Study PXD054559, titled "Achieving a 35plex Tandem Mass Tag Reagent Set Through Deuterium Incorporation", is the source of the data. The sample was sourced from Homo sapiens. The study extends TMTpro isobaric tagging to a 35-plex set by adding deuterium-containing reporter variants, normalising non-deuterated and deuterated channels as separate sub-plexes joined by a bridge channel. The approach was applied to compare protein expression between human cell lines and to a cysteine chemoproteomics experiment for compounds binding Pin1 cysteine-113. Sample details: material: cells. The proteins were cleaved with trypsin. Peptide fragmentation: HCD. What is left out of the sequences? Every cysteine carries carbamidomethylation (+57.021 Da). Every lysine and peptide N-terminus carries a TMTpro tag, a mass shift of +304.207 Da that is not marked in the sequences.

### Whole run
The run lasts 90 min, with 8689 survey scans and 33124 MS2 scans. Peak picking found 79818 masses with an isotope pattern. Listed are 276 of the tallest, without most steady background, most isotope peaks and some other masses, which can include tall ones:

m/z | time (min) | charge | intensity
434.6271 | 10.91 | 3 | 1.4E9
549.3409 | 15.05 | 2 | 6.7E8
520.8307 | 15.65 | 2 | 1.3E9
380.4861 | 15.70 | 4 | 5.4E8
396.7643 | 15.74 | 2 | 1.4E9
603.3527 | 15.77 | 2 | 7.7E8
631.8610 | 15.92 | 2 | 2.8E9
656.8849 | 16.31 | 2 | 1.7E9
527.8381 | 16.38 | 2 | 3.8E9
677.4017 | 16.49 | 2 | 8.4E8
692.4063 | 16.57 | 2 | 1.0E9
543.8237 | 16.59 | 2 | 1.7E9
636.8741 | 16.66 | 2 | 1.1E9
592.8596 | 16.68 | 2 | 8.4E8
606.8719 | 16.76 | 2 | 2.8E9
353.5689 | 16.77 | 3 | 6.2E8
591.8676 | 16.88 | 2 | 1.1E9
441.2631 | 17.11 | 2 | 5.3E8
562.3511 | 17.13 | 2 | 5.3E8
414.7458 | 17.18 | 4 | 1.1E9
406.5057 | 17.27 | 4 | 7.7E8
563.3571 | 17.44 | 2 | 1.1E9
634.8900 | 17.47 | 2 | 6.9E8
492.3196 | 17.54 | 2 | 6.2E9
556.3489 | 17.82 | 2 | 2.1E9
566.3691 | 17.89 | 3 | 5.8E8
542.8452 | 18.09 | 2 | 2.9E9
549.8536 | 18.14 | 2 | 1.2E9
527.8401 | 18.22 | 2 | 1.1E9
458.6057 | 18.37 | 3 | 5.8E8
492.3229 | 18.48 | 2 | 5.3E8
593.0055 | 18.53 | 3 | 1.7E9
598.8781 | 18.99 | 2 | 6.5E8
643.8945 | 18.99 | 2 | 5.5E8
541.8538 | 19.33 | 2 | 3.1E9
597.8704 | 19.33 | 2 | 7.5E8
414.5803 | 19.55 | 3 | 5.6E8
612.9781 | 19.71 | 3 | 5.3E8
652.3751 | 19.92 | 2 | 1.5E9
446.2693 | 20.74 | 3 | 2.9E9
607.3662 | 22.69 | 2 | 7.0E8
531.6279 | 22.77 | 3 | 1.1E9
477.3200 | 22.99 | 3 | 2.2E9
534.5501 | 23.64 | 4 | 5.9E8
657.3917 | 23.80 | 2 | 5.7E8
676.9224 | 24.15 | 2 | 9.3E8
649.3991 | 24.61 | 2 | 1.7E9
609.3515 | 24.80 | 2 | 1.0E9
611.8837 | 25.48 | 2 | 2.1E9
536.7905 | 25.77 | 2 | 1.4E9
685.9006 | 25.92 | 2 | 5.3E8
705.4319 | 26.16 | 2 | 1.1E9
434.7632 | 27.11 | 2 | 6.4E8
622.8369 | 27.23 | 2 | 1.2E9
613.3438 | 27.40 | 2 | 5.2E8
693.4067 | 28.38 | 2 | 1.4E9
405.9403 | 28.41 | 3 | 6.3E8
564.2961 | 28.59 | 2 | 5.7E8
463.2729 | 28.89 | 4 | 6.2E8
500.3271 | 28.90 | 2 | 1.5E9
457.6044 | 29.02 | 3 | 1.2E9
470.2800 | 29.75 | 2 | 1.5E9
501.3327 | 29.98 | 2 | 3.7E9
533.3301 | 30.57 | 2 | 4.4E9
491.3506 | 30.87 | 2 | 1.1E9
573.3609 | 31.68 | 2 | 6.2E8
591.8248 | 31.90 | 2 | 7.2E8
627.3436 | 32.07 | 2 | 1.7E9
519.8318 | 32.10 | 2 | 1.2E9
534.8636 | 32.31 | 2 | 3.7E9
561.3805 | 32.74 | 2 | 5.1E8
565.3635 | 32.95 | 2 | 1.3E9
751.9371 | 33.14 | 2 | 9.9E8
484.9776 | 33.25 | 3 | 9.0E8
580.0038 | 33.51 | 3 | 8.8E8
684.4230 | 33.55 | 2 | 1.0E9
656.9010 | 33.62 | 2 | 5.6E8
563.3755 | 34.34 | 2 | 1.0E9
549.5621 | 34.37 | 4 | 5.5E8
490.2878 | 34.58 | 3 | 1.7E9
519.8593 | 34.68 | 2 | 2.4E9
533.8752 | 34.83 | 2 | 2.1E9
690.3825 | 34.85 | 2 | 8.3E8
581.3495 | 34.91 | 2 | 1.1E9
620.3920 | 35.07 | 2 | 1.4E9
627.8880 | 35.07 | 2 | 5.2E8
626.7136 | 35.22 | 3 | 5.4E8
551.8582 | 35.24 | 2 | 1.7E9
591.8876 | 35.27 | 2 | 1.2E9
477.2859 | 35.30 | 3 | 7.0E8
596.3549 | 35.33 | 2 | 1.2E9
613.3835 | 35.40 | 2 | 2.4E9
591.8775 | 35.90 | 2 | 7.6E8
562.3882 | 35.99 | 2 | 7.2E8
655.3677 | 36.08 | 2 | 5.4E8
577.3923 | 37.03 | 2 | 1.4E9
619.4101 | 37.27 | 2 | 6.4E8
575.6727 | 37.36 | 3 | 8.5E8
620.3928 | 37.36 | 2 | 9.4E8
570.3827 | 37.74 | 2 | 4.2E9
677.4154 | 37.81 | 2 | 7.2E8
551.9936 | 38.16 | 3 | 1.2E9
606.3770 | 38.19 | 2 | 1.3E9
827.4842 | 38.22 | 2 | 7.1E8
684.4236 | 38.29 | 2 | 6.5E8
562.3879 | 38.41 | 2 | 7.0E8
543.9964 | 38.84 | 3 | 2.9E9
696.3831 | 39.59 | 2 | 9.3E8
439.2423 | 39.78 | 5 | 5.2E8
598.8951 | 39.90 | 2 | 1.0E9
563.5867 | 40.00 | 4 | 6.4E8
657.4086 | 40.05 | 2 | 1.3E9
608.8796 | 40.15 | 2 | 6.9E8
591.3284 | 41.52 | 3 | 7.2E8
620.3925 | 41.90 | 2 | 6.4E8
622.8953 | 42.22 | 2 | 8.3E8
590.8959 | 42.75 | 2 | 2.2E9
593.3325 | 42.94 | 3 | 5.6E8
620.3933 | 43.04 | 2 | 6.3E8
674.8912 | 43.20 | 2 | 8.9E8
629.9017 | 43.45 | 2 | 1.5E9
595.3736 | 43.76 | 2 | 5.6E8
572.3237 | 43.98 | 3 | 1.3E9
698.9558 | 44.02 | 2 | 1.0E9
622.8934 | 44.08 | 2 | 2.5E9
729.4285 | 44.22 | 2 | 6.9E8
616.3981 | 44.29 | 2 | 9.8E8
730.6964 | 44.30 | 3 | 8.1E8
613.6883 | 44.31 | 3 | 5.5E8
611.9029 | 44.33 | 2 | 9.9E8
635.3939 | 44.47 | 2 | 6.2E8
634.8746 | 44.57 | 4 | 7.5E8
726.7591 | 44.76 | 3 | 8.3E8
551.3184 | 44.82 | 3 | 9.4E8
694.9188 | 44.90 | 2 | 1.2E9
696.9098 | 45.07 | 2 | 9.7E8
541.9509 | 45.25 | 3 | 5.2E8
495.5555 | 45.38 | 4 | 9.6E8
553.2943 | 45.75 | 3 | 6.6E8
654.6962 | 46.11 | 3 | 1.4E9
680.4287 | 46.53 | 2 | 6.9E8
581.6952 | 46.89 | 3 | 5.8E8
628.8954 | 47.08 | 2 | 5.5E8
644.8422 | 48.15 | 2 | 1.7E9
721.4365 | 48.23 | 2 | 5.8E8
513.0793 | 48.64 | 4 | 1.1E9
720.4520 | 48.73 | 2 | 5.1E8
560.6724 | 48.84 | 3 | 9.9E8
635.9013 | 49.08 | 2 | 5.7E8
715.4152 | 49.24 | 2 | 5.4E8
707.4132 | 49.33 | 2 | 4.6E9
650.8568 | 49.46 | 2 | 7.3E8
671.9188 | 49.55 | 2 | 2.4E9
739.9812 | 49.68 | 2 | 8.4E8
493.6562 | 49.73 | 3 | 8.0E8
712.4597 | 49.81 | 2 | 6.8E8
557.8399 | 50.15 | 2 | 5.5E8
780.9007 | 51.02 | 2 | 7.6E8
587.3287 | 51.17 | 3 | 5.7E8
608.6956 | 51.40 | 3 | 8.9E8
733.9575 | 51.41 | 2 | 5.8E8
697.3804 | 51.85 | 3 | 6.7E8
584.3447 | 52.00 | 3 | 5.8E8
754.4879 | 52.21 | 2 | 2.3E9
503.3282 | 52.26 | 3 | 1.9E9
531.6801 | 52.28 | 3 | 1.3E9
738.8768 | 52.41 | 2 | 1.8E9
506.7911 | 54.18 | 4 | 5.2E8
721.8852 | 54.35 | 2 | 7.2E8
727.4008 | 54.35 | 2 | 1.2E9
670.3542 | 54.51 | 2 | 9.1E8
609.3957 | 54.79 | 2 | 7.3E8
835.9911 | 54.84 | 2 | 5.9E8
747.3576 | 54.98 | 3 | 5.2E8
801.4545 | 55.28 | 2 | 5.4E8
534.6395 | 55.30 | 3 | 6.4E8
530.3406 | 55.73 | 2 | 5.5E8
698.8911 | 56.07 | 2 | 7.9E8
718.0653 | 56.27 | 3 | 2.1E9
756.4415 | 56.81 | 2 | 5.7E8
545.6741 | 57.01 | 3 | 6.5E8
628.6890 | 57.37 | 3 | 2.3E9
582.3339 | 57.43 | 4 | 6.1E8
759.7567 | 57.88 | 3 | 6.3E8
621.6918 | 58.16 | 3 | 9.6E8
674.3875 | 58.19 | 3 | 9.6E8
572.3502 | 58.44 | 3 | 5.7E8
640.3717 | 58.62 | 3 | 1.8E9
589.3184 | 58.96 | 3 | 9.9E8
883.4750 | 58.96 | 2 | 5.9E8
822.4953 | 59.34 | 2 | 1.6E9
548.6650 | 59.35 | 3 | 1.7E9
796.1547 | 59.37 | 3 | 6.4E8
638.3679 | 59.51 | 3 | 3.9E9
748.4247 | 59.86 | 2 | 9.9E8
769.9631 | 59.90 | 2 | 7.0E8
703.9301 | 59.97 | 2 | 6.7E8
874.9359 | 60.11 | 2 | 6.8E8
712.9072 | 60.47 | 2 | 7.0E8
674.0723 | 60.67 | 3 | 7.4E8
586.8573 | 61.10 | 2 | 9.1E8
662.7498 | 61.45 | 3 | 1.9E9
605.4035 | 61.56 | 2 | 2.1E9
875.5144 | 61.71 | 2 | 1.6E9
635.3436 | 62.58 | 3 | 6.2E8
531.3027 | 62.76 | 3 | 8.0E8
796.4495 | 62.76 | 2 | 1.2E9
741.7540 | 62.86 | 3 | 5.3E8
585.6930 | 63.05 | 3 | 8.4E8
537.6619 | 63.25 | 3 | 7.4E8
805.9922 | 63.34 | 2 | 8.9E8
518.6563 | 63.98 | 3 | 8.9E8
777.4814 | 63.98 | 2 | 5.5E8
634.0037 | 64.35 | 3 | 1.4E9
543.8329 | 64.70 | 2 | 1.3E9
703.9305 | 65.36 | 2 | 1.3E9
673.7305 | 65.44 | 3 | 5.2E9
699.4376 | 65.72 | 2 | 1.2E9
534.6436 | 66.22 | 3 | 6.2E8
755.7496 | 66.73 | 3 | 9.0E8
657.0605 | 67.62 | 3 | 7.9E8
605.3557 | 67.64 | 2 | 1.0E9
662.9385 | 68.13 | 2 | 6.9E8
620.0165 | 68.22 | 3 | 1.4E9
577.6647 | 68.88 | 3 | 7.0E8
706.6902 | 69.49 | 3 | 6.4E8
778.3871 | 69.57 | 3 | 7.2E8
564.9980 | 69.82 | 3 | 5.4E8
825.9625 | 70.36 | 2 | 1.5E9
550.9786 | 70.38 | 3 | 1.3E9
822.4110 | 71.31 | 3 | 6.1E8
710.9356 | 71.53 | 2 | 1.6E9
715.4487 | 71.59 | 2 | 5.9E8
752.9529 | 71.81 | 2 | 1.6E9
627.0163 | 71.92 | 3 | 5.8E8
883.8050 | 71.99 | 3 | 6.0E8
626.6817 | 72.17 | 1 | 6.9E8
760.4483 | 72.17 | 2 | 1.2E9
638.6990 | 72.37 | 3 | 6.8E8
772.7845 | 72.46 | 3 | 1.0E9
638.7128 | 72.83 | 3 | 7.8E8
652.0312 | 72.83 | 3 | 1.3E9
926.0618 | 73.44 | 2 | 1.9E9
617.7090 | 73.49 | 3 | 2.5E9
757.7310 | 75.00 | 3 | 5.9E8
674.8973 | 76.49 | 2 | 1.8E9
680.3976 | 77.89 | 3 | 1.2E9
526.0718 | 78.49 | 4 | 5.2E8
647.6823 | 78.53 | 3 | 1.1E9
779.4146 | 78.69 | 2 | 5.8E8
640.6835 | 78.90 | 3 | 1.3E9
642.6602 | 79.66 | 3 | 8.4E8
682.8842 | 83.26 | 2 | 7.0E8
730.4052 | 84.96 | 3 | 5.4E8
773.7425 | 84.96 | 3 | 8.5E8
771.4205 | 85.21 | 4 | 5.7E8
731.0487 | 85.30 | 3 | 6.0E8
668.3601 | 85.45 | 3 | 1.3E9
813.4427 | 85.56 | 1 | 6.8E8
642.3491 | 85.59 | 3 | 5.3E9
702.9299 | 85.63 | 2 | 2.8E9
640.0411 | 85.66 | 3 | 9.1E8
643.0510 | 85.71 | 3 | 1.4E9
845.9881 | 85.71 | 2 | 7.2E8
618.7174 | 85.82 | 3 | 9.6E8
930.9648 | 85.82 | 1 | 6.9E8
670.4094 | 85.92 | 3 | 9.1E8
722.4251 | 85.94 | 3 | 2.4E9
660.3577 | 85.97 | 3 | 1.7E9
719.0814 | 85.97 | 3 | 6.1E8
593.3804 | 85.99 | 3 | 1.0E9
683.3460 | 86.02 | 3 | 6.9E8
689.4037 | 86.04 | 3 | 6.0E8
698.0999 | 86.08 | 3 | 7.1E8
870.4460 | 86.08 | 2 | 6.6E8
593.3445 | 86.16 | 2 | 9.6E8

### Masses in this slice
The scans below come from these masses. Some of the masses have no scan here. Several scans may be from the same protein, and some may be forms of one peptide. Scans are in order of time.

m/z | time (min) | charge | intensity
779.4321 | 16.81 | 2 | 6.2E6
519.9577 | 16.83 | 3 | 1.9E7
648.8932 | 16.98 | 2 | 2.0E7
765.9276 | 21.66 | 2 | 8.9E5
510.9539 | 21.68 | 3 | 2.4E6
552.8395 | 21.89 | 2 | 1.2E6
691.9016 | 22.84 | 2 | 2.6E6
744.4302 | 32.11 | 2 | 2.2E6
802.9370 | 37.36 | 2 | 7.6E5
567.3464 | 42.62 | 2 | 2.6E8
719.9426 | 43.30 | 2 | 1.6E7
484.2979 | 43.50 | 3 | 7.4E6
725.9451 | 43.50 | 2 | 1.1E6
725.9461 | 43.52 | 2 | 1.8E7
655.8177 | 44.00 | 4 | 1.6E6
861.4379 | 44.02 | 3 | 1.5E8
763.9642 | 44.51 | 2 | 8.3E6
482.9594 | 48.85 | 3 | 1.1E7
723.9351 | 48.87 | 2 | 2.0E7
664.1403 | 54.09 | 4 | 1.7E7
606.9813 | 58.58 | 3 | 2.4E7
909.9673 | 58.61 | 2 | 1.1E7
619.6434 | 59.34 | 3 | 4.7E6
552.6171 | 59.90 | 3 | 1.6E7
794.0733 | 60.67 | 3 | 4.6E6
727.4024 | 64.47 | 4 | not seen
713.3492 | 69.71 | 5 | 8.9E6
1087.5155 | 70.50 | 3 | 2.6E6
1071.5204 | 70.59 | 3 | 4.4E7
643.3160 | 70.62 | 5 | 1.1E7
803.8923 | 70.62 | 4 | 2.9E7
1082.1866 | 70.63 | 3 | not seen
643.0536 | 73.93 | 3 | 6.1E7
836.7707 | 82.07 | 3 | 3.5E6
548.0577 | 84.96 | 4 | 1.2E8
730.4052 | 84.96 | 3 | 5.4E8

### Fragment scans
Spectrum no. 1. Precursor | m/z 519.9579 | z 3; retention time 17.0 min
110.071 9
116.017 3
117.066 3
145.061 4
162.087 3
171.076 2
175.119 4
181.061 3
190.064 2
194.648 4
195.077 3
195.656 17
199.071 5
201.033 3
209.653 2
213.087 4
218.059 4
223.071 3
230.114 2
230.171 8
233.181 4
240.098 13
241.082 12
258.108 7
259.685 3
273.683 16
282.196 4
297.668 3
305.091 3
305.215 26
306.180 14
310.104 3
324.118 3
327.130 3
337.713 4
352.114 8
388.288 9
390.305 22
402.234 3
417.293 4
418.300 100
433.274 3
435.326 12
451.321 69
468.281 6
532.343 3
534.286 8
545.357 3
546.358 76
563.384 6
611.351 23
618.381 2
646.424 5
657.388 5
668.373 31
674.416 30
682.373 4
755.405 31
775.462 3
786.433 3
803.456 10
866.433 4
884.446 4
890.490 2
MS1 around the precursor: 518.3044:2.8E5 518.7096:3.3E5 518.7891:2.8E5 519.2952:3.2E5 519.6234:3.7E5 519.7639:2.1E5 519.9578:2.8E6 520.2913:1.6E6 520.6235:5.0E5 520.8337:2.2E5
Possible identities: {"IQQESGCK": 0.99}
Source protein: Far upstream element-binding protein 1 (FUBP1, Q96AE4)
Identified fragments: 117.066 int(SG-28); 145.061 int(SG); 190.064 int(GC-28); 218.059 int(GC); 230.114 int(QE-28); 240.098 int(QE-18); 258.108 int(QE); 297.668 y2-17(2+); 305.091 int(SGC); 305.215 tag ion; 306.180 y2(2+); 390.305 a1; 418.300 b1; 451.321 y1; 546.358 b2; 611.351 y2; 646.424 a3; 657.388 b3-17; 668.373 y3; 674.416 b3; 755.405 y4; 775.462 a4; 786.433 b4-17; 803.456 b4; 866.433 y5-18; 884.446 y5; 890.490 b5

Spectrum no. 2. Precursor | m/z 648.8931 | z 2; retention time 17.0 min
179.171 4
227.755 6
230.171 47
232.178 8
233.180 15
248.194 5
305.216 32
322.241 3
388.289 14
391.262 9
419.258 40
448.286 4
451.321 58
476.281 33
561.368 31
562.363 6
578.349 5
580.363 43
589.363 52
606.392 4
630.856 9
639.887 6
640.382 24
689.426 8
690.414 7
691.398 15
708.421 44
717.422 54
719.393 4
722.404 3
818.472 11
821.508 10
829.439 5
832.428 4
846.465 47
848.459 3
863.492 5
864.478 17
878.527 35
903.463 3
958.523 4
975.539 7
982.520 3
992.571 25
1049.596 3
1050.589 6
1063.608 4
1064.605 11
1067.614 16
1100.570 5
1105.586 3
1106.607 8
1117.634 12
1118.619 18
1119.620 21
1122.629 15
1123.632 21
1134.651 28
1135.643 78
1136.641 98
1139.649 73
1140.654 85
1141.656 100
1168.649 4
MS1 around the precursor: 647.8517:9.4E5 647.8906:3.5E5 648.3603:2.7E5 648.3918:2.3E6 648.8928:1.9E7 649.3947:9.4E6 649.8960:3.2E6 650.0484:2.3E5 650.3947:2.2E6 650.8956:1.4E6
Possible identities: {"NGLGAEK": 0.95}
Source protein: Zinc finger protein 703 (ZNF703, Q9H7S9)
Identified fragments: 305.216 tag ion; 391.262 a1; 419.258 b1; 448.286 a2; 451.321 y1; 476.281 b2; 561.368 a3; 580.363 y2; 589.363 b3; 639.887 p-18(2+); 640.382 p-17(2+); 689.426 a5; 690.414 y4-18; 691.398 y4-17; 708.421 y4; 717.422 b5; 818.472 a6; 821.508 y5; 829.439 b6-17; 846.465 b6; 878.527 y6

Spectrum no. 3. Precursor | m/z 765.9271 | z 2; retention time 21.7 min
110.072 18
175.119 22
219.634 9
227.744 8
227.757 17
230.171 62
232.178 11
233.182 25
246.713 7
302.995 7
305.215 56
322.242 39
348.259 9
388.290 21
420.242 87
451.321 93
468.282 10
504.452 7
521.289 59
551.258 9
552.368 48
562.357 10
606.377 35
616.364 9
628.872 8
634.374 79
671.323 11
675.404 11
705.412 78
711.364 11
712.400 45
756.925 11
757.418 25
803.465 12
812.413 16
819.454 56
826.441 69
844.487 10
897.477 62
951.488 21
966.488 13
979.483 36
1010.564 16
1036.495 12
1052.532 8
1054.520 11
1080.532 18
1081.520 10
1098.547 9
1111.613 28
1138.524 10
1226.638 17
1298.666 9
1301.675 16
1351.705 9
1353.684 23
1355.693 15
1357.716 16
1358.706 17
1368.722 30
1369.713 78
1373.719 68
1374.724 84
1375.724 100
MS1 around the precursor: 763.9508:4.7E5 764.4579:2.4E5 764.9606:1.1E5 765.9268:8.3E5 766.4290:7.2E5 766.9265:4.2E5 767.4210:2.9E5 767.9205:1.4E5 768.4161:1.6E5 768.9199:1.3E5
Possible identities: {"DTLANCTK": 0.99}
Source protein: Rho guanine nucleotide exchange factor 2 (ARHGEF2, Q92974)
Identified fragments: 305.215 tag ion; 420.242 b1; 451.321 y1; 521.289 b2; 552.368 y2; 606.377 a3; 616.364 b3-18; 634.374 b3; 705.412 b4; 712.400 y3; 756.925 p-18(2+); 757.418 p-17(2+); 819.454 b5; 826.441 y4; 897.477 y5; 951.488 a6; 979.483 b6; 1010.564 y6; 1052.532 a7; 1080.532 b7; 1111.613 y7

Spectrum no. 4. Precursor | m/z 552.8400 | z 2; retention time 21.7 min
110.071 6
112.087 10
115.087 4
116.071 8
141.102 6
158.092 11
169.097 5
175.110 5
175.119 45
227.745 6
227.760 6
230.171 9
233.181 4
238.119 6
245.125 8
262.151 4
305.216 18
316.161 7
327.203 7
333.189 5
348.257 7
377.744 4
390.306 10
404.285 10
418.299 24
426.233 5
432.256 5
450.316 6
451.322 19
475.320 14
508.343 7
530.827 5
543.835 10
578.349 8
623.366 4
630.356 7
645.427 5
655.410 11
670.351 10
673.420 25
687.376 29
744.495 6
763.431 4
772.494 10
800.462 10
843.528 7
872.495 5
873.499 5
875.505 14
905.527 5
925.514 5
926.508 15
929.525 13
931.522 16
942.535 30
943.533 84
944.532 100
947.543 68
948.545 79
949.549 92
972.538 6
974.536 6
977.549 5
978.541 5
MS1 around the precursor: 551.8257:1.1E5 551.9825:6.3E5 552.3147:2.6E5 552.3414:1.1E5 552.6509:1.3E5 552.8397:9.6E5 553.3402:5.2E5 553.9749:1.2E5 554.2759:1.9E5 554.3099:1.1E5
Possible identities: {"LGPTVASR": 0.99}
Source protein: WD repeat-containing protein 81 (WDR81, Q562E7)
Identified fragments: 112.087 Imm-R-17; 158.092 y1-17; 175.119 y1; 245.125 y2-17; 262.151 y2; 305.216 tag ion; 316.161 y3-17; 333.189 y3; 390.306 a1; 418.299 b1; 432.256 y4; 475.320 b2; 543.835 p-18(2+); 630.356 y6; 645.427 a4; 655.410 b4-18; 670.351 y7-17; 673.420 b4; 687.376 y7; 744.495 a5; 772.494 b5; 843.528 b6

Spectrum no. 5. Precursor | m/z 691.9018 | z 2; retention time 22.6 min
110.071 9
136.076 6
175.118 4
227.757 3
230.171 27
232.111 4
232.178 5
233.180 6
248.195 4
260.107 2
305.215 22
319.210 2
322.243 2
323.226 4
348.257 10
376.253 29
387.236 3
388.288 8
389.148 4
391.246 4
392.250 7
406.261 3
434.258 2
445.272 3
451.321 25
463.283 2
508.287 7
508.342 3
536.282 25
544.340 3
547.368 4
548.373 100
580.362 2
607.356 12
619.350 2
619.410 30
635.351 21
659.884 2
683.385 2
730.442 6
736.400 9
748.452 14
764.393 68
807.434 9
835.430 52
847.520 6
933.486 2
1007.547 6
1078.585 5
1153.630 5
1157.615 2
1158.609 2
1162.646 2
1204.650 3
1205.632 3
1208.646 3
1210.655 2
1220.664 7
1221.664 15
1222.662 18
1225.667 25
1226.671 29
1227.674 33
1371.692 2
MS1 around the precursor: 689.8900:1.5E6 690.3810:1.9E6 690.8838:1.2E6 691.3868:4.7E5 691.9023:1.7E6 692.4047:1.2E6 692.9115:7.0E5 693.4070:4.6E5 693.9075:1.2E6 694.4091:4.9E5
Possible identities: {"ACVEAPK": 0.99}
Source protein: Phosphoribosylformylglycinamidine synthase (PFAS, O15067)
Identified fragments: 232.111 int(CV-28); 260.107 int(CV); 305.215 tag ion; 348.257 a1; 376.253 b1; 389.148 int(CVE); 451.321 y1; 508.287 a2; 536.282 b2; 548.373 y2; 607.356 a3; 619.410 y3; 635.351 b3; 683.385 p-17(2+); 730.442 y4-18; 736.400 a4; 748.452 y4; 764.393 b4; 807.434 a5; 835.430 b5; 847.520 y5; 1007.547 y6

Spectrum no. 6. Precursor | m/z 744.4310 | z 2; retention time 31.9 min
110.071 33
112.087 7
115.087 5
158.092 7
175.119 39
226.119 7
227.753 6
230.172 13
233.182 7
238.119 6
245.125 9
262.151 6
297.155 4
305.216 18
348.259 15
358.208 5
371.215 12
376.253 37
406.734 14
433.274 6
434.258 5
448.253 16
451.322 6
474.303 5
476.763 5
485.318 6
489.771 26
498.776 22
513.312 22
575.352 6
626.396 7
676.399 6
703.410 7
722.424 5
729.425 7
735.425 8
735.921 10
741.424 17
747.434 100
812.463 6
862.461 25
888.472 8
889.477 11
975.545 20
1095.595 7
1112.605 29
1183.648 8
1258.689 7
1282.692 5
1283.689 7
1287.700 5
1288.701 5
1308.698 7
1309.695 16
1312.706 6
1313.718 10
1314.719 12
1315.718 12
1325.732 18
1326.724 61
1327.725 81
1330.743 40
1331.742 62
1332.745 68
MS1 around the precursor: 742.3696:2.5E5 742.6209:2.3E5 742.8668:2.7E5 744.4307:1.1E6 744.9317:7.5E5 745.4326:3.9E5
Possible identities: {"AHLDATTVLSR": 0.99}
Source protein: ATP synthase F(1) complex subunit beta, mitochondrial (ATP5F1B, P06576)
Identified fragments: 110.071 Imm-H; 112.087 Imm-R-17; 158.092 y1-17; 175.119 y1; 245.125 y2-17; 262.151 y2; 305.216 tag ion; 348.259 a1; 358.208 y3-17; 376.253 b1; 406.734 b5(2+); 448.253 b6-18(2+); 474.303 y4; 485.318 a2; 498.776 b7-18(2+); 513.312 b2; 575.352 y5; 626.396 b3; 676.399 y6; 729.425 y7-18; 735.425 p-18(2+); 735.921 p-17(2+); 741.424 b4; 747.434 y7; 812.463 b5; 862.461 y8; 975.545 y9; 1112.605 y10

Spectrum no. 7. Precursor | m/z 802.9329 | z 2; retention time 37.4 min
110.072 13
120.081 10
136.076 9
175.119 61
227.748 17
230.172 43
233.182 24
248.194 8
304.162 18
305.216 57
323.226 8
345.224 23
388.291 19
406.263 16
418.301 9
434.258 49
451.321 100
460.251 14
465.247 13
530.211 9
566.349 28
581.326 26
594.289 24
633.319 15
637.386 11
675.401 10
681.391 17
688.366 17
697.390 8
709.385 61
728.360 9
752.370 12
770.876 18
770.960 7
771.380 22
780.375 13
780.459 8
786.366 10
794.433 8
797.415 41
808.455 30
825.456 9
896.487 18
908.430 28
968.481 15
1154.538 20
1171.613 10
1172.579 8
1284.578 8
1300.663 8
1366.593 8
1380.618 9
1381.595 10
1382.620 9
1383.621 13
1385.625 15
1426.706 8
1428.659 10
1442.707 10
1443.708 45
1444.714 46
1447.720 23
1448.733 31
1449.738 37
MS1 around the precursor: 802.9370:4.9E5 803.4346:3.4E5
Possible identities: {"EFQVCADK": 0.99}
Source protein: Armadillo repeat-containing X-linked protein 3 (ARMCX3, Q9UH62)
Identified fragments: 120.081 Imm-F; 305.216 tag ion; 406.263 a1; 434.258 b1; 451.321 y1; 566.349 y2; 581.326 b2; 637.386 y3; 681.391 a3; 709.385 b3; 780.459 a4; 797.415 y4; 808.455 b4; 896.487 y5; 968.481 b5; 1171.613 y7

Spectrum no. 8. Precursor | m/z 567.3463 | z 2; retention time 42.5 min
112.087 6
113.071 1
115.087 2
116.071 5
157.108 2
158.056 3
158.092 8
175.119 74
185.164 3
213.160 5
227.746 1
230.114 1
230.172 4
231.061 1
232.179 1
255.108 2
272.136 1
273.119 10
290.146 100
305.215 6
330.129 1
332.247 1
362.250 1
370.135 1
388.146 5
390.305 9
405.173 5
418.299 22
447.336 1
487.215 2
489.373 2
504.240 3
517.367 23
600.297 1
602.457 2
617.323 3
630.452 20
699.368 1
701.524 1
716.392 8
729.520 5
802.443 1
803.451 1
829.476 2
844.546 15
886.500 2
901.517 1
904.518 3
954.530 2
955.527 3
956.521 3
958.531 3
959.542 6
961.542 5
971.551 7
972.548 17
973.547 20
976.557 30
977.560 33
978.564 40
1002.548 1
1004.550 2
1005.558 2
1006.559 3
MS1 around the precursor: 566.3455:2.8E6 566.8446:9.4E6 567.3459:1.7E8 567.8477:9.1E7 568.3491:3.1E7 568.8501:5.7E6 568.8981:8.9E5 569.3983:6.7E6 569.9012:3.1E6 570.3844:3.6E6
Possible identities: {"IVLVDDR": 0.99}
Source protein: Phosphoribosylformylglycinamidine synthase (PFAS, O15067)
Identified fragments: 112.087 Imm-R-17; 157.108 y1-18; 158.092 y1-17; 175.119 y1; 185.164 int(VL-28); 213.160 int(VL); 231.061 int(DD); 272.136 y2-18; 273.119 y2-17; 290.146 y2; 305.215 tag ion; 330.129 int(VDD); 388.146 y3-17; 390.305 a1; 405.173 y3; 418.299 b1; 487.215 y4-17; 489.373 a2; 504.240 y4; 517.367 b2; 600.297 y5-17; 602.457 a3; 617.323 y5; 630.452 b3; 699.368 y6-17; 701.524 a4; 716.392 y6; 729.520 b4; 844.546 b5

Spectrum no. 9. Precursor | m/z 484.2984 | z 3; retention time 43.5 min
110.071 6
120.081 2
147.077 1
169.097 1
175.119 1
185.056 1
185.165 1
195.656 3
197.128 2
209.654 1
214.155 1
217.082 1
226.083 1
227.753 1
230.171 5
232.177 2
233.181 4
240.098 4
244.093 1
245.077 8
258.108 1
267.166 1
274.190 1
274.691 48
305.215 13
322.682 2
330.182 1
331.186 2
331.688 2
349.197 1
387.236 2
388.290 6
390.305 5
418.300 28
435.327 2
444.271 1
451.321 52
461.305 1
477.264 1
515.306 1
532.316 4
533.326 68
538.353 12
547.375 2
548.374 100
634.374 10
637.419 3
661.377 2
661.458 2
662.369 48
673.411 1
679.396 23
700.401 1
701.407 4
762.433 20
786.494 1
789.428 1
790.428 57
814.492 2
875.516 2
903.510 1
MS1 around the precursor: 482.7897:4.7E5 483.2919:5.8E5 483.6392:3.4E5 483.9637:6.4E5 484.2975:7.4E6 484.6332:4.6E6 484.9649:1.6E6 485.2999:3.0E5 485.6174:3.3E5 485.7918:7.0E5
Possible identities: {"LDEQLPK": 0.99}
Source protein: E3 SUMO-protein ligase ZNF451 (ZNF451, Q9Y4E5)
Identified fragments: 217.082 int(DE-28); 240.098 int(EQ-18); 245.077 int(DE); 258.108 int(EQ); 274.691 y2(2+); 305.215 tag ion; 390.305 a1; 418.300 b1; 451.321 y1; 533.326 b2; 548.374 y2; 634.374 a3; 661.458 y3; 662.369 b3; 762.433 a4; 790.428 b4; 875.516 a5; 903.510 b5

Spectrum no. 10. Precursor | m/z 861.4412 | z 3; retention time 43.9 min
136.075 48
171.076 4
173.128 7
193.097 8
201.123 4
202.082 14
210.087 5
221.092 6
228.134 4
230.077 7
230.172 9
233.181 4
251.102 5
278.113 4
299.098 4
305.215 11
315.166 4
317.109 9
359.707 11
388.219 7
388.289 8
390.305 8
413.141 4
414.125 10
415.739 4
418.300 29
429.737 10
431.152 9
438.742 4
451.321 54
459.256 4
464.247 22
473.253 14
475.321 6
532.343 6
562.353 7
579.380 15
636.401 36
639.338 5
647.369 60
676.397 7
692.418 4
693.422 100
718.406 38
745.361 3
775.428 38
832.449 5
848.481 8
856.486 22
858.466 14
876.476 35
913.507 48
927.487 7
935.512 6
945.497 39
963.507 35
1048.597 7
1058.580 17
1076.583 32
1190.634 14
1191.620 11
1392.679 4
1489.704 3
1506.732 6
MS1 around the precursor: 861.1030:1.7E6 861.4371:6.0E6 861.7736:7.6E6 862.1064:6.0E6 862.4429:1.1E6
Possible identities: {"IGGDAGTSLNSNDYGYGGQK": 0.99}
Source protein: Far upstream element-binding protein 1 (FUBP1, Q96AE4)
Identified fragments: 136.075 Imm-Y; 173.128 int(SL-28); 193.097 int(YG-28); 201.123 int(SL); 202.082 int(NS); 221.092 int(YG); 228.134 int(LN); 230.077 int(ND); 278.113 int(GYG); 299.098 int(SND-18); 305.215 tag ion; 315.166 int(SLN); 317.109 int(SND); 390.305 a1; 418.300 b1; 431.152 int(NSND); 451.321 y1; 475.321 b2; 532.343 b3; 562.353 y2-17; 579.380 y2; 636.401 y3; 647.369 b4; 676.397 y4-17; 693.422 y4; 718.406 b5; 775.428 b6; 848.481 a7; 856.486 y5; 858.466 b7-18; 876.476 b7; 913.507 y6; 935.512 a8; 945.497 b8-18; 963.507 b8; 1048.597 a9; 1058.580 b9-18; 1076.583 b9; 1190.634 b10; 1392.679 y10; 1489.704 b13-17; 1506.732 b13

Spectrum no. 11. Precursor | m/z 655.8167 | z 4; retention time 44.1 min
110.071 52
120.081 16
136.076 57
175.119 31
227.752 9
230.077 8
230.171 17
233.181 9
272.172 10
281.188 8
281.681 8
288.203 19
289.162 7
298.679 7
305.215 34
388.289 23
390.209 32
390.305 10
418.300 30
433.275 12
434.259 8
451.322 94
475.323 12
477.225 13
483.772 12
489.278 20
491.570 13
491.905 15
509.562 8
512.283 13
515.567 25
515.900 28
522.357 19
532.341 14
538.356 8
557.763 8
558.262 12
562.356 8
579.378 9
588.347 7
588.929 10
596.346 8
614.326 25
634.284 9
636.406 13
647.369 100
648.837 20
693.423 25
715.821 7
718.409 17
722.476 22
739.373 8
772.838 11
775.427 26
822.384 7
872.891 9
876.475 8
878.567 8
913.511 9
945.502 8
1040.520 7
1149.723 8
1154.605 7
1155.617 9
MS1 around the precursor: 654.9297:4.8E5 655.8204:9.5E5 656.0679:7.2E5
Against scan 10, this peptide measures about 37.94 Da heavier. Recurring here: that scan's b5, b6, b7, y1, y2, y3, y4 and y6.
Possible identities: {"IGGDAGTSLNSNDYGYGGQK plus a calcium ion in place of two protons (+37.947 Da), site not determined": 0.90}
Source protein: Far upstream element-binding protein 1 (FUBP1, Q96AE4)
Identified fragments: 136.076 Imm-Y; 230.077 int(GGD); 281.681 y2-17(2+); 305.215 tag ion; 390.305 a1; 418.300 b1; 451.322 y1; 475.323 b2; 532.341 b3; 562.356 y2-17; 579.378 y2; 636.406 y3; 647.369 b4; 693.423 y4; 715.821 y10(2+); 718.409 b5; 772.838 y11(2+); 775.427 b6; 872.891 y13(2+); 876.475 b7; 913.511 y6; 945.502 b8-18

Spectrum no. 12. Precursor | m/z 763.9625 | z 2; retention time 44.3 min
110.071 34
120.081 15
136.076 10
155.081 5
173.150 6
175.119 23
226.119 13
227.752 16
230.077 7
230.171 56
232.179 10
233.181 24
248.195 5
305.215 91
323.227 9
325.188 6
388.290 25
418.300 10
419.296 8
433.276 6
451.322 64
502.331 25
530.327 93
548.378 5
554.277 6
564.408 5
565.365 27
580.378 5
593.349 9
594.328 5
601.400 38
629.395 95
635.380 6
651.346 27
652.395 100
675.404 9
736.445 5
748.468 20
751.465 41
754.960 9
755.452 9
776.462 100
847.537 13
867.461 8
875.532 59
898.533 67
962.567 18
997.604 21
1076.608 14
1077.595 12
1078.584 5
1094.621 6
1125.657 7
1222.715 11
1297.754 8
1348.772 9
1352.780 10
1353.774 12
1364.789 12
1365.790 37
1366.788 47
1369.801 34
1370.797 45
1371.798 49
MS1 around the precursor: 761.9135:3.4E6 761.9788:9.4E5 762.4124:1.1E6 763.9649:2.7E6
Possible identities: {"PQVFVSNK": 0.99}
Source protein: Mannose-1-phosphate guanylyltransferase catalytic subunit beta (GMPPB, Q9Y5P6)
Identified fragments: 120.081 Imm-F; 305.215 tag ion; 451.322 y1; 502.331 a2; 530.327 b2; 565.365 y2; 601.400 a3; 629.395 b3; 652.395 y3; 748.468 a4; 751.465 y4; 754.960 p-18(2+); 755.452 p-17(2+); 776.462 b4; 847.537 a5; 875.532 b5; 898.533 y5; 962.567 b6; 997.604 y6; 1076.608 b7; 1125.657 y7

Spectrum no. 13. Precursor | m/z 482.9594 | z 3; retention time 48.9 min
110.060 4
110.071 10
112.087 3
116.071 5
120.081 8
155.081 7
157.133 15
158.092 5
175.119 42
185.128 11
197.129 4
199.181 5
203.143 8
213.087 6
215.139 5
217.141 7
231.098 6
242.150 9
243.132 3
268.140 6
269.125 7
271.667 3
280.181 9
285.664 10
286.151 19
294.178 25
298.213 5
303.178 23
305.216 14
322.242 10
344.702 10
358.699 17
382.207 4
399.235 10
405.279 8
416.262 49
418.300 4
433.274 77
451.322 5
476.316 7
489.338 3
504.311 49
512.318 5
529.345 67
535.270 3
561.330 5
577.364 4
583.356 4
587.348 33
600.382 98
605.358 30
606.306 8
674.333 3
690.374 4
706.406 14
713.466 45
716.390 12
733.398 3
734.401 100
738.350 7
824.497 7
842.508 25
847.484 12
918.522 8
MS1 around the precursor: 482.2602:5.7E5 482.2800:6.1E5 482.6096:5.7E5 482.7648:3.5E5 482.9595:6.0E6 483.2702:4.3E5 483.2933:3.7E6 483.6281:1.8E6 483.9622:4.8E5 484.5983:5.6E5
Possible identities: {"QATELALLQR": 0.99}
Source protein: Rho guanine nucleotide exchange factor 2 (ARHGEF2, Q92974)
Identified fragments: 112.087 Imm-R-17; 157.133 int(LA-28); 158.092 y1-17; 175.119 y1; 185.128 int(LA); 213.087 int(TE-18); 215.139 int(EL-28); 231.098 int(TE); 242.150 int(LQ); 243.132 int(EL); 286.151 y2-17; 298.213 int(LAL); 303.178 y2; 305.216 tag ion; 399.235 y3-17; 405.279 a1; 416.262 y3; 433.274 b1; 476.316 a2; 504.311 b2; 512.318 y4-17; 529.345 y4; 577.364 a3; 583.356 y5-17; 587.348 b3-18; 600.382 y5; 605.358 b3; 706.406 a4; 713.466 y6; 716.390 b4-18; 734.401 b4; 824.497 y7-18; 842.508 y7; 847.484 b5; 918.522 b6

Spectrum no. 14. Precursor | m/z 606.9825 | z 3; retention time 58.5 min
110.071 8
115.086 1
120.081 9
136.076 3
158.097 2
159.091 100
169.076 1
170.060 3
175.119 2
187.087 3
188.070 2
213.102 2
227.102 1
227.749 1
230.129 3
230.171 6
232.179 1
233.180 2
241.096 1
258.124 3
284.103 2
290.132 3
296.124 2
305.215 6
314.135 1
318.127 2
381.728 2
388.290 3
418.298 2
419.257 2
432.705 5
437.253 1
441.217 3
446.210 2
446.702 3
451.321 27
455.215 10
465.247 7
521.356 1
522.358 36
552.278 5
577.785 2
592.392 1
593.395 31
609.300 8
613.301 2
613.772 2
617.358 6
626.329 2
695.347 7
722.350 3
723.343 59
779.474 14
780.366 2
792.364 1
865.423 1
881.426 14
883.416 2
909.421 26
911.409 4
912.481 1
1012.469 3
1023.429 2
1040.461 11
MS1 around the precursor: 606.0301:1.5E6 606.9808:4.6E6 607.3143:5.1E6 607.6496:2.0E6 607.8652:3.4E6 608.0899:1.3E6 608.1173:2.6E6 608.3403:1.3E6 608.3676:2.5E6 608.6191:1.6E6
Possible identities: {"CSGNWMWAAK": 0.99}
Source protein: Phosphoribosylformylglycinamidine synthase (PFAS, O15067)
Identified fragments: 159.091 Imm-W; 230.129 int(WA-28); 258.124 int(WA); 290.132 int(WM-28); 305.215 tag ion; 318.127 int(WM); 381.728 y4-17(2+); 437.253 a1; 451.321 y1; 465.247 b1; 522.358 y2; 552.278 b2; 593.395 y3; 609.300 b3; 695.347 a4; 723.343 b4; 779.474 y4; 881.426 a5; 909.421 b5; 1012.469 a6; 1023.429 b6-17; 1040.461 b6

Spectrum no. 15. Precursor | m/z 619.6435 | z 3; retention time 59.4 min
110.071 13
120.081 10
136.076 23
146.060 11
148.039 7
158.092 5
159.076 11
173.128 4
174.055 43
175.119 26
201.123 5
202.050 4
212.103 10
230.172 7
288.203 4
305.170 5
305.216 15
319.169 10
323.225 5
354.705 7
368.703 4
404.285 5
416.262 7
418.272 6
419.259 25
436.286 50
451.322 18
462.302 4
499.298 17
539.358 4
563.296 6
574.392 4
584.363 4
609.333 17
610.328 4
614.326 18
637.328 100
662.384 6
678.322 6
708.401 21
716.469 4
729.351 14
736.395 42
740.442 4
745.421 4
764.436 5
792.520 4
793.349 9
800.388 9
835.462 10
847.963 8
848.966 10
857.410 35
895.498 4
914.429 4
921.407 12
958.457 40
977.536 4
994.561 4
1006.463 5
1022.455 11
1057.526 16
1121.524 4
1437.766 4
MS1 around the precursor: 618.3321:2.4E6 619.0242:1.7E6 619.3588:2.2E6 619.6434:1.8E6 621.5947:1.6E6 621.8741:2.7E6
Possible identities: {"NW(+31.99)VVTGADDM(+15.99)QIR": 0.90}
Source protein: Coatomer subunit beta' (COPB2, P35606)
Identified fragments: 158.092 y1-17; 175.119 y1; 288.203 y2; 305.216 tag ion; 416.262 y3; 419.259 b1; 499.298 y4-64; 563.296 y4; 609.333 a2; 614.326 y5-64; 637.328 b2; 678.322 y5; 708.401 a3; 729.351 y6-64; 736.395 b3; 793.349 y6; 800.388 y7-64; 835.462 b4; 857.410 y8-64; 921.407 y8; 958.457 y9-64; 1022.455 y9; 1057.526 y10-64; 1121.524 y10

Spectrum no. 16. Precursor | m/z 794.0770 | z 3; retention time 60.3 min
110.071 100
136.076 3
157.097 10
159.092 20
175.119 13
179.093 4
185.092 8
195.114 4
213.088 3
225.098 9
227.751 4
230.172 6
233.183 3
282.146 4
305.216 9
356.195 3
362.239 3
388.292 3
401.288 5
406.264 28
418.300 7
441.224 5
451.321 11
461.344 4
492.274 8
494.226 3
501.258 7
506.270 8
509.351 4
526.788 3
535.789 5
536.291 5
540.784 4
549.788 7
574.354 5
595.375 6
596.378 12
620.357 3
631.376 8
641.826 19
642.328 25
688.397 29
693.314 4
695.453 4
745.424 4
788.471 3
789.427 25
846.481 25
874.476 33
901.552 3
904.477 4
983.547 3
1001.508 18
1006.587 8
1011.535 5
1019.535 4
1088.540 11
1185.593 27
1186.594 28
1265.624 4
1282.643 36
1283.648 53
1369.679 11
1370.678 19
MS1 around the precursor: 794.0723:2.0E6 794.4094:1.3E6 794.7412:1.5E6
Possible identities: {"TPAGGWHSPPSPDMQELLR": 0.99}
Source protein: WD repeat-containing protein 81 (WDR81, Q562E7)
Identified fragments: 110.071 Imm-H; 157.097 int(SP-28); 159.092 Imm-W; 175.119 y1; 185.092 int(SP); 195.114 int(PP); 213.088 int(PD); 225.098 int(HS); 282.146 int(SPP); 305.216 tag ion; 401.288 y3; 406.264 b1; 494.226 int(PPSPD); 501.258 y8(2+); 506.270 b7(2+); 540.784 b8-18(2+); 549.788 b8(2+); 574.354 b3; 631.376 b4; 641.826 y11(2+); 642.328 y11(2+) M+1; 688.397 b5; 789.427 y6; 846.481 a6; 874.476 b6; 1001.508 y8; 1011.535 b7; 1088.540 y9; 1185.593 y10; 1186.594 y10 M+1; 1265.624 y11-17; 1282.643 y11; 1283.648 y11 M+1; 1369.679 y12

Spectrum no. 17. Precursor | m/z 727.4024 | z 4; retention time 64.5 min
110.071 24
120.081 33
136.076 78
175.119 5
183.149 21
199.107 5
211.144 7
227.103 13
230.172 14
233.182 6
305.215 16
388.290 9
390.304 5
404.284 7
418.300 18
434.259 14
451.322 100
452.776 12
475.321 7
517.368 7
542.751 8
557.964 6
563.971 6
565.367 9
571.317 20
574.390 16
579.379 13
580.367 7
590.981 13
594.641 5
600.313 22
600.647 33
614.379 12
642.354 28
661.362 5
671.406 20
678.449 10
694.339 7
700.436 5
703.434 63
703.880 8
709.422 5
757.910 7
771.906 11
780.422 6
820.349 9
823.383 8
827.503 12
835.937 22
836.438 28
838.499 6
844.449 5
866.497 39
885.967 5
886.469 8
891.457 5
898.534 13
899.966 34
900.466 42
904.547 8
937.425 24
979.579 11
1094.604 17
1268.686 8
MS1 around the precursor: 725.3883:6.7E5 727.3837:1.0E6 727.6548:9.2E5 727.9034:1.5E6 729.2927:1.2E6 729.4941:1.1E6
Possible identities: {"IVGEYLTGMHHQQPIAVGGYK": 0.99}
Source protein: [Pyruvate dehydrogenase [acetyl-transferring]]-phosphatase 1, mitochondrial (PDP1, Q9P0J1)
Identified fragments: 110.071 Imm-H; 136.076 Imm-Y; 183.149 int(PI-28); 211.144 int(PI); 305.215 tag ion; 390.304 a1; 418.300 b1; 451.322 y1; 517.368 b2; 574.390 b3; 600.313 b13(3+); 600.647 b13(3+) M+1; 614.379 y2; 671.406 y3; 703.434 b4; 771.906 b11(2+); 827.503 y5; 835.937 b12(2+); 836.438 b12(2+) M+1; 838.499 a5; 866.497 b5; 891.457 b13-17(2+); 898.534 y6; 899.966 b13(2+); 900.466 b13(2+) M+1; 979.579 b6; 1268.686 b9

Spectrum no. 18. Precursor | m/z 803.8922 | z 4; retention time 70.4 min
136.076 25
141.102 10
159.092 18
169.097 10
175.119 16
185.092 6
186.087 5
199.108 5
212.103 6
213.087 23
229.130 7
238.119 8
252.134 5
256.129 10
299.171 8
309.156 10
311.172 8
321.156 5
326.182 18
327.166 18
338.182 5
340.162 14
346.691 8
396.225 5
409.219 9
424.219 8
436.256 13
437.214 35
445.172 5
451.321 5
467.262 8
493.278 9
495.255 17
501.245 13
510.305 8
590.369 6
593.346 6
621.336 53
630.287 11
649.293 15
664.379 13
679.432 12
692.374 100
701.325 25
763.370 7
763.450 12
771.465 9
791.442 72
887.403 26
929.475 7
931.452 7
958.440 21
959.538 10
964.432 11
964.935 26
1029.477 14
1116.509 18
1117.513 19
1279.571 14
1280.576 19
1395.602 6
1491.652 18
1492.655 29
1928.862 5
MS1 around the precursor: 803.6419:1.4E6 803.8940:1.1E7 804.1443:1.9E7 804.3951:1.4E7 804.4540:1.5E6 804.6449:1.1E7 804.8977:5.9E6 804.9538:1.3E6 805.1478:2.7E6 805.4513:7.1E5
Possible identities: {"MGQAVPAPTGAPPGGQPDYSAAWAEYYR": 0.99}
Source protein: Far upstream element-binding protein 1 (FUBP1, Q96AE4)
Identified fragments: 136.076 Imm-Y; 141.102 int(PA-28); 159.092 Imm-W; 169.097 int(PA); 175.119 y1; 185.092 int(PD-28); 186.087 int(GQ); 199.108 int(PT); 212.103 int(PGG); 213.087 int(PD); 238.119 int(PTG-18); 252.134 int(PPG); 256.129 int(PTG); 299.171 int(QAV); 309.156 int(PPGG); 321.156 y2-17; 327.166 int(APTG); 338.182 y2; 340.162 int(PGGQ); 396.225 int(QAVP); 424.219 int(PAPTG); 436.256 b1; 437.214 int(PPGGQ); 493.278 b2; 495.255 int(PAPTGA); 501.245 y3; 621.336 b3; 630.287 y4; 664.379 a4; 692.374 b4; 701.325 y5; 763.450 a5; 791.442 b5; 887.403 y6; 958.440 y7; 959.538 b7; 964.432 y17(2+); 1029.477 y8; 1116.509 y9; 1117.513 y9 M+1; 1279.571 y10; 1280.576 y10 M+1; 1491.652 y12; 1492.655 y12 M+1

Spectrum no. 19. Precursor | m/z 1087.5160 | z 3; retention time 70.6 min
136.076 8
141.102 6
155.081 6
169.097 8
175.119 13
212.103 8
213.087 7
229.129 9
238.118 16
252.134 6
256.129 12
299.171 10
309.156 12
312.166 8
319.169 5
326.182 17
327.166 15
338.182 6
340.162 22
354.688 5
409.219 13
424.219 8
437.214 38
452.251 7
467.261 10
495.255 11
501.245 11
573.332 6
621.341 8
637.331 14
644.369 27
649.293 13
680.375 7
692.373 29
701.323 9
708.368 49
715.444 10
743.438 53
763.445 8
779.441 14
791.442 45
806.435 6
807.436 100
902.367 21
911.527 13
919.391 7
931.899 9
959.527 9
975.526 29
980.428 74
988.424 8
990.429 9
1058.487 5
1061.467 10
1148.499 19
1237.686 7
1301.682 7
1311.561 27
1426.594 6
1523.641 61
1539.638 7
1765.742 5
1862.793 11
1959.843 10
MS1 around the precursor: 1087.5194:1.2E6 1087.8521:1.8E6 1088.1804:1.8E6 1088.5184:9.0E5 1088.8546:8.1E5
Compared with scan 18, the neutral mass is about 47.99 Da heavier. Shared peaks include that scan's y1, y2, y3 and y5.
Possible identities: {"M(+15.99)GQAVPAPTGAPPGGQPDYSAAW(+31.99)AEYYR": 0.90}
Source protein: Far upstream element-binding protein 1 (FUBP1, Q96AE4)
Identified fragments: 136.076 Imm-Y; 141.102 int(PA-28); 155.081 int(PG); 169.097 int(PA); 175.119 y1; 212.103 int(PGG); 213.087 int(PD); 238.118 int(PTG-18); 252.134 int(PPG); 256.129 int(PTG); 299.171 int(QAV); 309.156 int(PPGG); 327.166 int(APTG); 338.182 y2; 340.162 int(PGGQ); 424.219 int(PAPTG); 437.214 int(PPGGQ); 452.251 b1; 495.255 int(PAPTGA); 501.245 y3; 573.332 b3-64; 637.331 b3; 644.369 b4-64; 680.375 a4; 701.323 y5; 708.368 b4; 743.438 b5-64; 779.441 a5; 807.436 b5; 902.367 y6-17; 911.527 b7-64; 919.391 y6; 931.899 y16(2+); 975.526 b7; 980.428 y17(2+); 990.429 y7; 1061.467 y8; 1148.499 y9; 1237.686 b11-64; 1301.682 b11; 1311.561 y10; 1426.594 y11; 1523.641 y12; 1765.742 y15; 1862.793 y16; 1959.843 y17

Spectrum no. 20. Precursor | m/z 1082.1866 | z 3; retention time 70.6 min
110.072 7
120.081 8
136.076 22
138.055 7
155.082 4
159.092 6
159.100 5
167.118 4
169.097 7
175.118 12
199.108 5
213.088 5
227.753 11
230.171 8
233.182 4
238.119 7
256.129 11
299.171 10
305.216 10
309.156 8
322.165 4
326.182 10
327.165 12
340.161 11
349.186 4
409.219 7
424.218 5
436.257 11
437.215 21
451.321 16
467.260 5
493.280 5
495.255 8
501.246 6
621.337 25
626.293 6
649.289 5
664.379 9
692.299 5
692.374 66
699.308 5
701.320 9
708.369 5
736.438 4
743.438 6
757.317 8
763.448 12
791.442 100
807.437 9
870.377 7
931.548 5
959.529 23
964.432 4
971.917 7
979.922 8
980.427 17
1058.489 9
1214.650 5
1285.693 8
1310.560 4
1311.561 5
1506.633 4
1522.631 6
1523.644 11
Possible identities: {"MGQAVPAPTGAPPGGQPDYSAAW(+31.99)AEYYR": 0.30, "other": 0.70}
Source protein: Far upstream element-binding protein 1 (FUBP1, Q96AE4), if the peptide is right
Identified fragments: 136.076 Imm-Y; 155.082 int(PG); 159.092 Imm-W; 169.097 int(PA); 175.118 y1; 199.108 int(PT); 213.088 int(PD); 238.119 int(PTG-18); 256.129 int(PTG); 299.171 int(QAV); 305.216 tag ion; 309.156 int(PPGG); 327.165 int(APTG); 340.161 int(PGGQ); 424.218 int(PAPTG); 436.257 b1; 437.215 int(PPGGQ); 493.280 b2; 495.255 int(PAPTGA); 501.246 y3; 621.337 b3; 664.379 a4; 692.374 b4; 701.320 y5; 763.448 a5; 791.442 b5; 959.529 b7; 971.917 y17-17(2+); 980.427 y17(2+); 1214.650 b10; 1285.693 b11; 1311.561 y10; 1506.633 y12-17; 1523.644 y12

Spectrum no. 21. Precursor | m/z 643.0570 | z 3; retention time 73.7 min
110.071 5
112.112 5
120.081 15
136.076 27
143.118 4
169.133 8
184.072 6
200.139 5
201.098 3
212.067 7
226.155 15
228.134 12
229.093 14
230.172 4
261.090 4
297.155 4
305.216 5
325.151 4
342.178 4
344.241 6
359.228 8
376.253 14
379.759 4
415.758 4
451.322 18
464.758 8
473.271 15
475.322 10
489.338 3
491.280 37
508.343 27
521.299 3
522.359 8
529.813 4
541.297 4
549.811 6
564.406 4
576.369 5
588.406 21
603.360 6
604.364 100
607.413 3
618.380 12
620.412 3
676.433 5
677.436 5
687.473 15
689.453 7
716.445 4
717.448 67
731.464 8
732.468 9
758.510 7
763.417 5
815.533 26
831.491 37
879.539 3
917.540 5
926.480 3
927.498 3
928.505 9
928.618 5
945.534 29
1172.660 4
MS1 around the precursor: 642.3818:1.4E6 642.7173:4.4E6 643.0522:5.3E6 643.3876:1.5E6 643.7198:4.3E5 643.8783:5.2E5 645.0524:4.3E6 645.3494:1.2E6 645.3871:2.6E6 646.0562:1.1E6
Possible identities: {"AVLVAGLYDNVGK": 0.99}
Source protein: ATP-dependent RNA helicase DHX29 (DHX29, Q7Z478)
Identified fragments: 136.076 Imm-Y; 228.134 int(VAG); 305.216 tag ion; 376.253 b1; 451.322 y1; 475.322 b2; 508.343 y2; 588.406 b3; 607.413 y3; 687.473 b4; 758.510 b5; 815.533 b6; 928.618 b7

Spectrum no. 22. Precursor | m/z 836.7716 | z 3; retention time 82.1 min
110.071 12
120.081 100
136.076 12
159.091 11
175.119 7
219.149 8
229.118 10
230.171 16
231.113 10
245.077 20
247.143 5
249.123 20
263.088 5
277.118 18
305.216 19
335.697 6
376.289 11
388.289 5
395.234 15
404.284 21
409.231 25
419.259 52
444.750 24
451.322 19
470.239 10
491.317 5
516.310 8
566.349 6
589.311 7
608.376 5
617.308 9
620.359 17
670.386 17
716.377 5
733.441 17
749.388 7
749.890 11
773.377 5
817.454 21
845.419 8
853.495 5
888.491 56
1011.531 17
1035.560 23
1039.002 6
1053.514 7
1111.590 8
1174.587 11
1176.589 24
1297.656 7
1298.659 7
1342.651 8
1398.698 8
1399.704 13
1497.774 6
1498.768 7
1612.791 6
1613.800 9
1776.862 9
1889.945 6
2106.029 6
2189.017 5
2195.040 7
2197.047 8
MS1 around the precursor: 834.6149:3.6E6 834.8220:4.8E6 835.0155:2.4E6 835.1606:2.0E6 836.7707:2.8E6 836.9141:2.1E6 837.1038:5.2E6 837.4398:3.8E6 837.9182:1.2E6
Possible identities: {"VSELYDVTWEEMRDK": 0.99}
Source protein: ER membrane protein complex subunit 2 (EMC2, Q15006)
Identified fragments: 136.076 Imm-Y; 159.091 Imm-W; 305.216 tag ion; 376.289 a1; 404.284 b1; 451.322 y1; 491.317 b2; 566.349 y2; 620.359 b3; 733.441 b4; 749.388 y9(2+); 749.890 y9(2+) M+1; 853.495 y4; 1011.531 b6; 1111.590 y6; 1297.656 y7; 1298.659 y7 M+1; 1398.698 y8; 1399.704 y8 M+1; 1497.774 y9; 1498.768 y9 M+1; 1612.791 y10; 1613.800 y10 M+1

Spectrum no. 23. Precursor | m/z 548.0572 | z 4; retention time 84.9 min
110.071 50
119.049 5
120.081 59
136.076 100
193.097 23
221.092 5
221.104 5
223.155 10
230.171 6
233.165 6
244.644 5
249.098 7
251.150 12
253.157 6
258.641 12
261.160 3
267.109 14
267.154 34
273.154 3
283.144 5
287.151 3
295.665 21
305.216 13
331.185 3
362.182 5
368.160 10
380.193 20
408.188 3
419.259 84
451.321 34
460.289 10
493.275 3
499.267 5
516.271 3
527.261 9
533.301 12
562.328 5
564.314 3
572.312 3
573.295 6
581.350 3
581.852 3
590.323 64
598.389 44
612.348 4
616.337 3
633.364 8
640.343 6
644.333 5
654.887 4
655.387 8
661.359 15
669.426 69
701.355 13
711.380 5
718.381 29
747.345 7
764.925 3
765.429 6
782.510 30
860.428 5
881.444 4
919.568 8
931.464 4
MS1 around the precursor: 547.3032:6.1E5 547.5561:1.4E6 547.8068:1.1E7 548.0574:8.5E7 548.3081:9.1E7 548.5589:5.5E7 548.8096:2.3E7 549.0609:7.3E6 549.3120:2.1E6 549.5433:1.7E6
Possible identities: {"NNGAGYFLEHLAFK": 0.99}
Source protein: Cytochrome b-c1 complex subunit 1, mitochondrial (UQCRC1, P31930)
Identified fragments: 110.071 Imm-H; 120.081 Imm-F; 136.076 Imm-Y; 193.097 int(GY-28); 221.092 int(GY); 223.155 int(HL-28); 233.165 int(FL-28); 249.098 int(EH-18); 251.150 int(HL); 261.160 int(FL); 267.109 int(EH); 305.216 tag ion; 362.182 int(LEH-18); 368.160 int(GYF); 380.193 int(LEH); 419.259 b1; 451.321 y1; 460.289 y5(2+); 493.275 int(LEHL); 516.271 b2-17; 527.261 int(FLEH); 533.301 b2; 562.328 a3; 572.312 b3-18; 573.295 b3-17; 581.350 y7(2+); 581.852 y7(2+) M+1; 590.323 b3; 598.389 y2; 633.364 a4; 644.333 b4-17; 654.887 y8(2+); 661.359 b4; 669.426 y3; 701.355 b5-17; 718.381 b5; 764.925 y10(2+); 765.429 y10(2+) M+1; 782.510 y4; 881.444 b6; 919.568 y5

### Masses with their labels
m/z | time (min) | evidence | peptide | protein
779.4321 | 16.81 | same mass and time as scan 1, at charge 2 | IQQESGCK | FUBP1
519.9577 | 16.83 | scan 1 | IQQESGCK | FUBP1
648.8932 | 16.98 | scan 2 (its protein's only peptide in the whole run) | NGLGAEK | ZNF703 (rests on one peptide)
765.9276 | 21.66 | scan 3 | DTLANCTK | ARHGEF2
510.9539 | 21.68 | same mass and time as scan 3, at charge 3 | DTLANCTK | ARHGEF2
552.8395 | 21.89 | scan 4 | LGPTVASR | WDR81
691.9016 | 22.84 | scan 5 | ACVEAPK | PFAS
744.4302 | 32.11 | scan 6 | AHLDATTVLSR | ATP5F1B
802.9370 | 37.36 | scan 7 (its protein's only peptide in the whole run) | EFQVCADK | ARMCX3 (rests on one peptide)
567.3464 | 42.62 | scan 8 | IVLVDDR | PFAS
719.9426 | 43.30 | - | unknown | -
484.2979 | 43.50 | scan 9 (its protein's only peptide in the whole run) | LDEQLPK | ZNF451 (rests on one peptide)
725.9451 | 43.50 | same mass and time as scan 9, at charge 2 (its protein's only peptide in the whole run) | LDEQLPK | ZNF451 (rests on one peptide)
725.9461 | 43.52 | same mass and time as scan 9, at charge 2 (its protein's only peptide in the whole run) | LDEQLPK | ZNF451 (rests on one peptide)
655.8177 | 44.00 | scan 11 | IGGDAGTSLNSNDYGYGGQK, carrying a calcium ion in place of two protons (+37.947 Da) at an undetermined site | FUBP1
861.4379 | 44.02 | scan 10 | IGGDAGTSLNSNDYGYGGQK | FUBP1
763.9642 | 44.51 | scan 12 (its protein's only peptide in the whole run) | PQVFVSNK | GMPPB (rests on one peptide)
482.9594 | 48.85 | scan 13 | QATELALLQR | ARHGEF2
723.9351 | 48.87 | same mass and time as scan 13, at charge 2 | QATELALLQR | ARHGEF2
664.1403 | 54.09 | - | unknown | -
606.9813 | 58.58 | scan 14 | CSGNWMWAAK | PFAS
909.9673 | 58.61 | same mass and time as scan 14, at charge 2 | CSGNWMWAAK | PFAS
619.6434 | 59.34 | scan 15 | NW(+31.99)VVTGADDM(+15.99)QIR | COPB2
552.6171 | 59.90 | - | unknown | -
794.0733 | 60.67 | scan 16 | TPAGGWHSPPSPDMQELLR | WDR81
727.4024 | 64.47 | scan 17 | IVGEYLTGMHHQQPIAVGGYK | PDP1
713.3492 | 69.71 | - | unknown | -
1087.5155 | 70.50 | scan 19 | M(+15.99)GQAVPAPTGAPPGGQPDYSAAW(+31.99)AEYYR | FUBP1
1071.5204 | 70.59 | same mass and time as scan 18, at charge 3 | MGQAVPAPTGAPPGGQPDYSAAWAEYYR | FUBP1
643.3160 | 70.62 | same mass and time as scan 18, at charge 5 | MGQAVPAPTGAPPGGQPDYSAAWAEYYR | FUBP1
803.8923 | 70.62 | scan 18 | MGQAVPAPTGAPPGGQPDYSAAWAEYYR | FUBP1
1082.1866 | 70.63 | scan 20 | MGQAVPAPTGAPPGGQPDYSAAW(+31.99)AEYYR (only a guess) | FUBP1, if the peptide is right
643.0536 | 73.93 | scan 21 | AVLVAGLYDNVGK | DHX29
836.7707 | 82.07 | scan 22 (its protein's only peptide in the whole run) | VSELYDVTWEEMRDK | EMC2 (rests on one peptide)
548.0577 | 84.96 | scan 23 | NNGAGYFLEHLAFK | UQCRC1
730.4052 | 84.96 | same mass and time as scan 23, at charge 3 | NNGAGYFLEHLAFK | UQCRC1

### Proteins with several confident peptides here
- Scans 1, 10, 11, 18 and 19: 3 peptides of Far upstream element-binding protein 1 (FUBP1, Q96AE4). These scans cover residues 45-64, 126-133 and 593-620 of its 644 residues. Scan 20 may belong here too.
- Scans 3 and 13: 2 peptides of Rho guanine nucleotide exchange factor 2 (ARHGEF2, Q92974). These scans cover residues 81-88 and 800-809 of its 986 residues.
- Scans 4 and 16: 2 peptides of WD repeat-containing protein 81 (WDR81, Q562E7). These scans cover residues 14-32 and 1236-1243 of its 1941 residues.
- Scans 5, 8 and 14: 3 peptides of Phosphoribosylformylglycinamidine synthase (PFAS, O15067). These scans cover residues 501-507, 598-604 and 764-773 of its 1338 residues.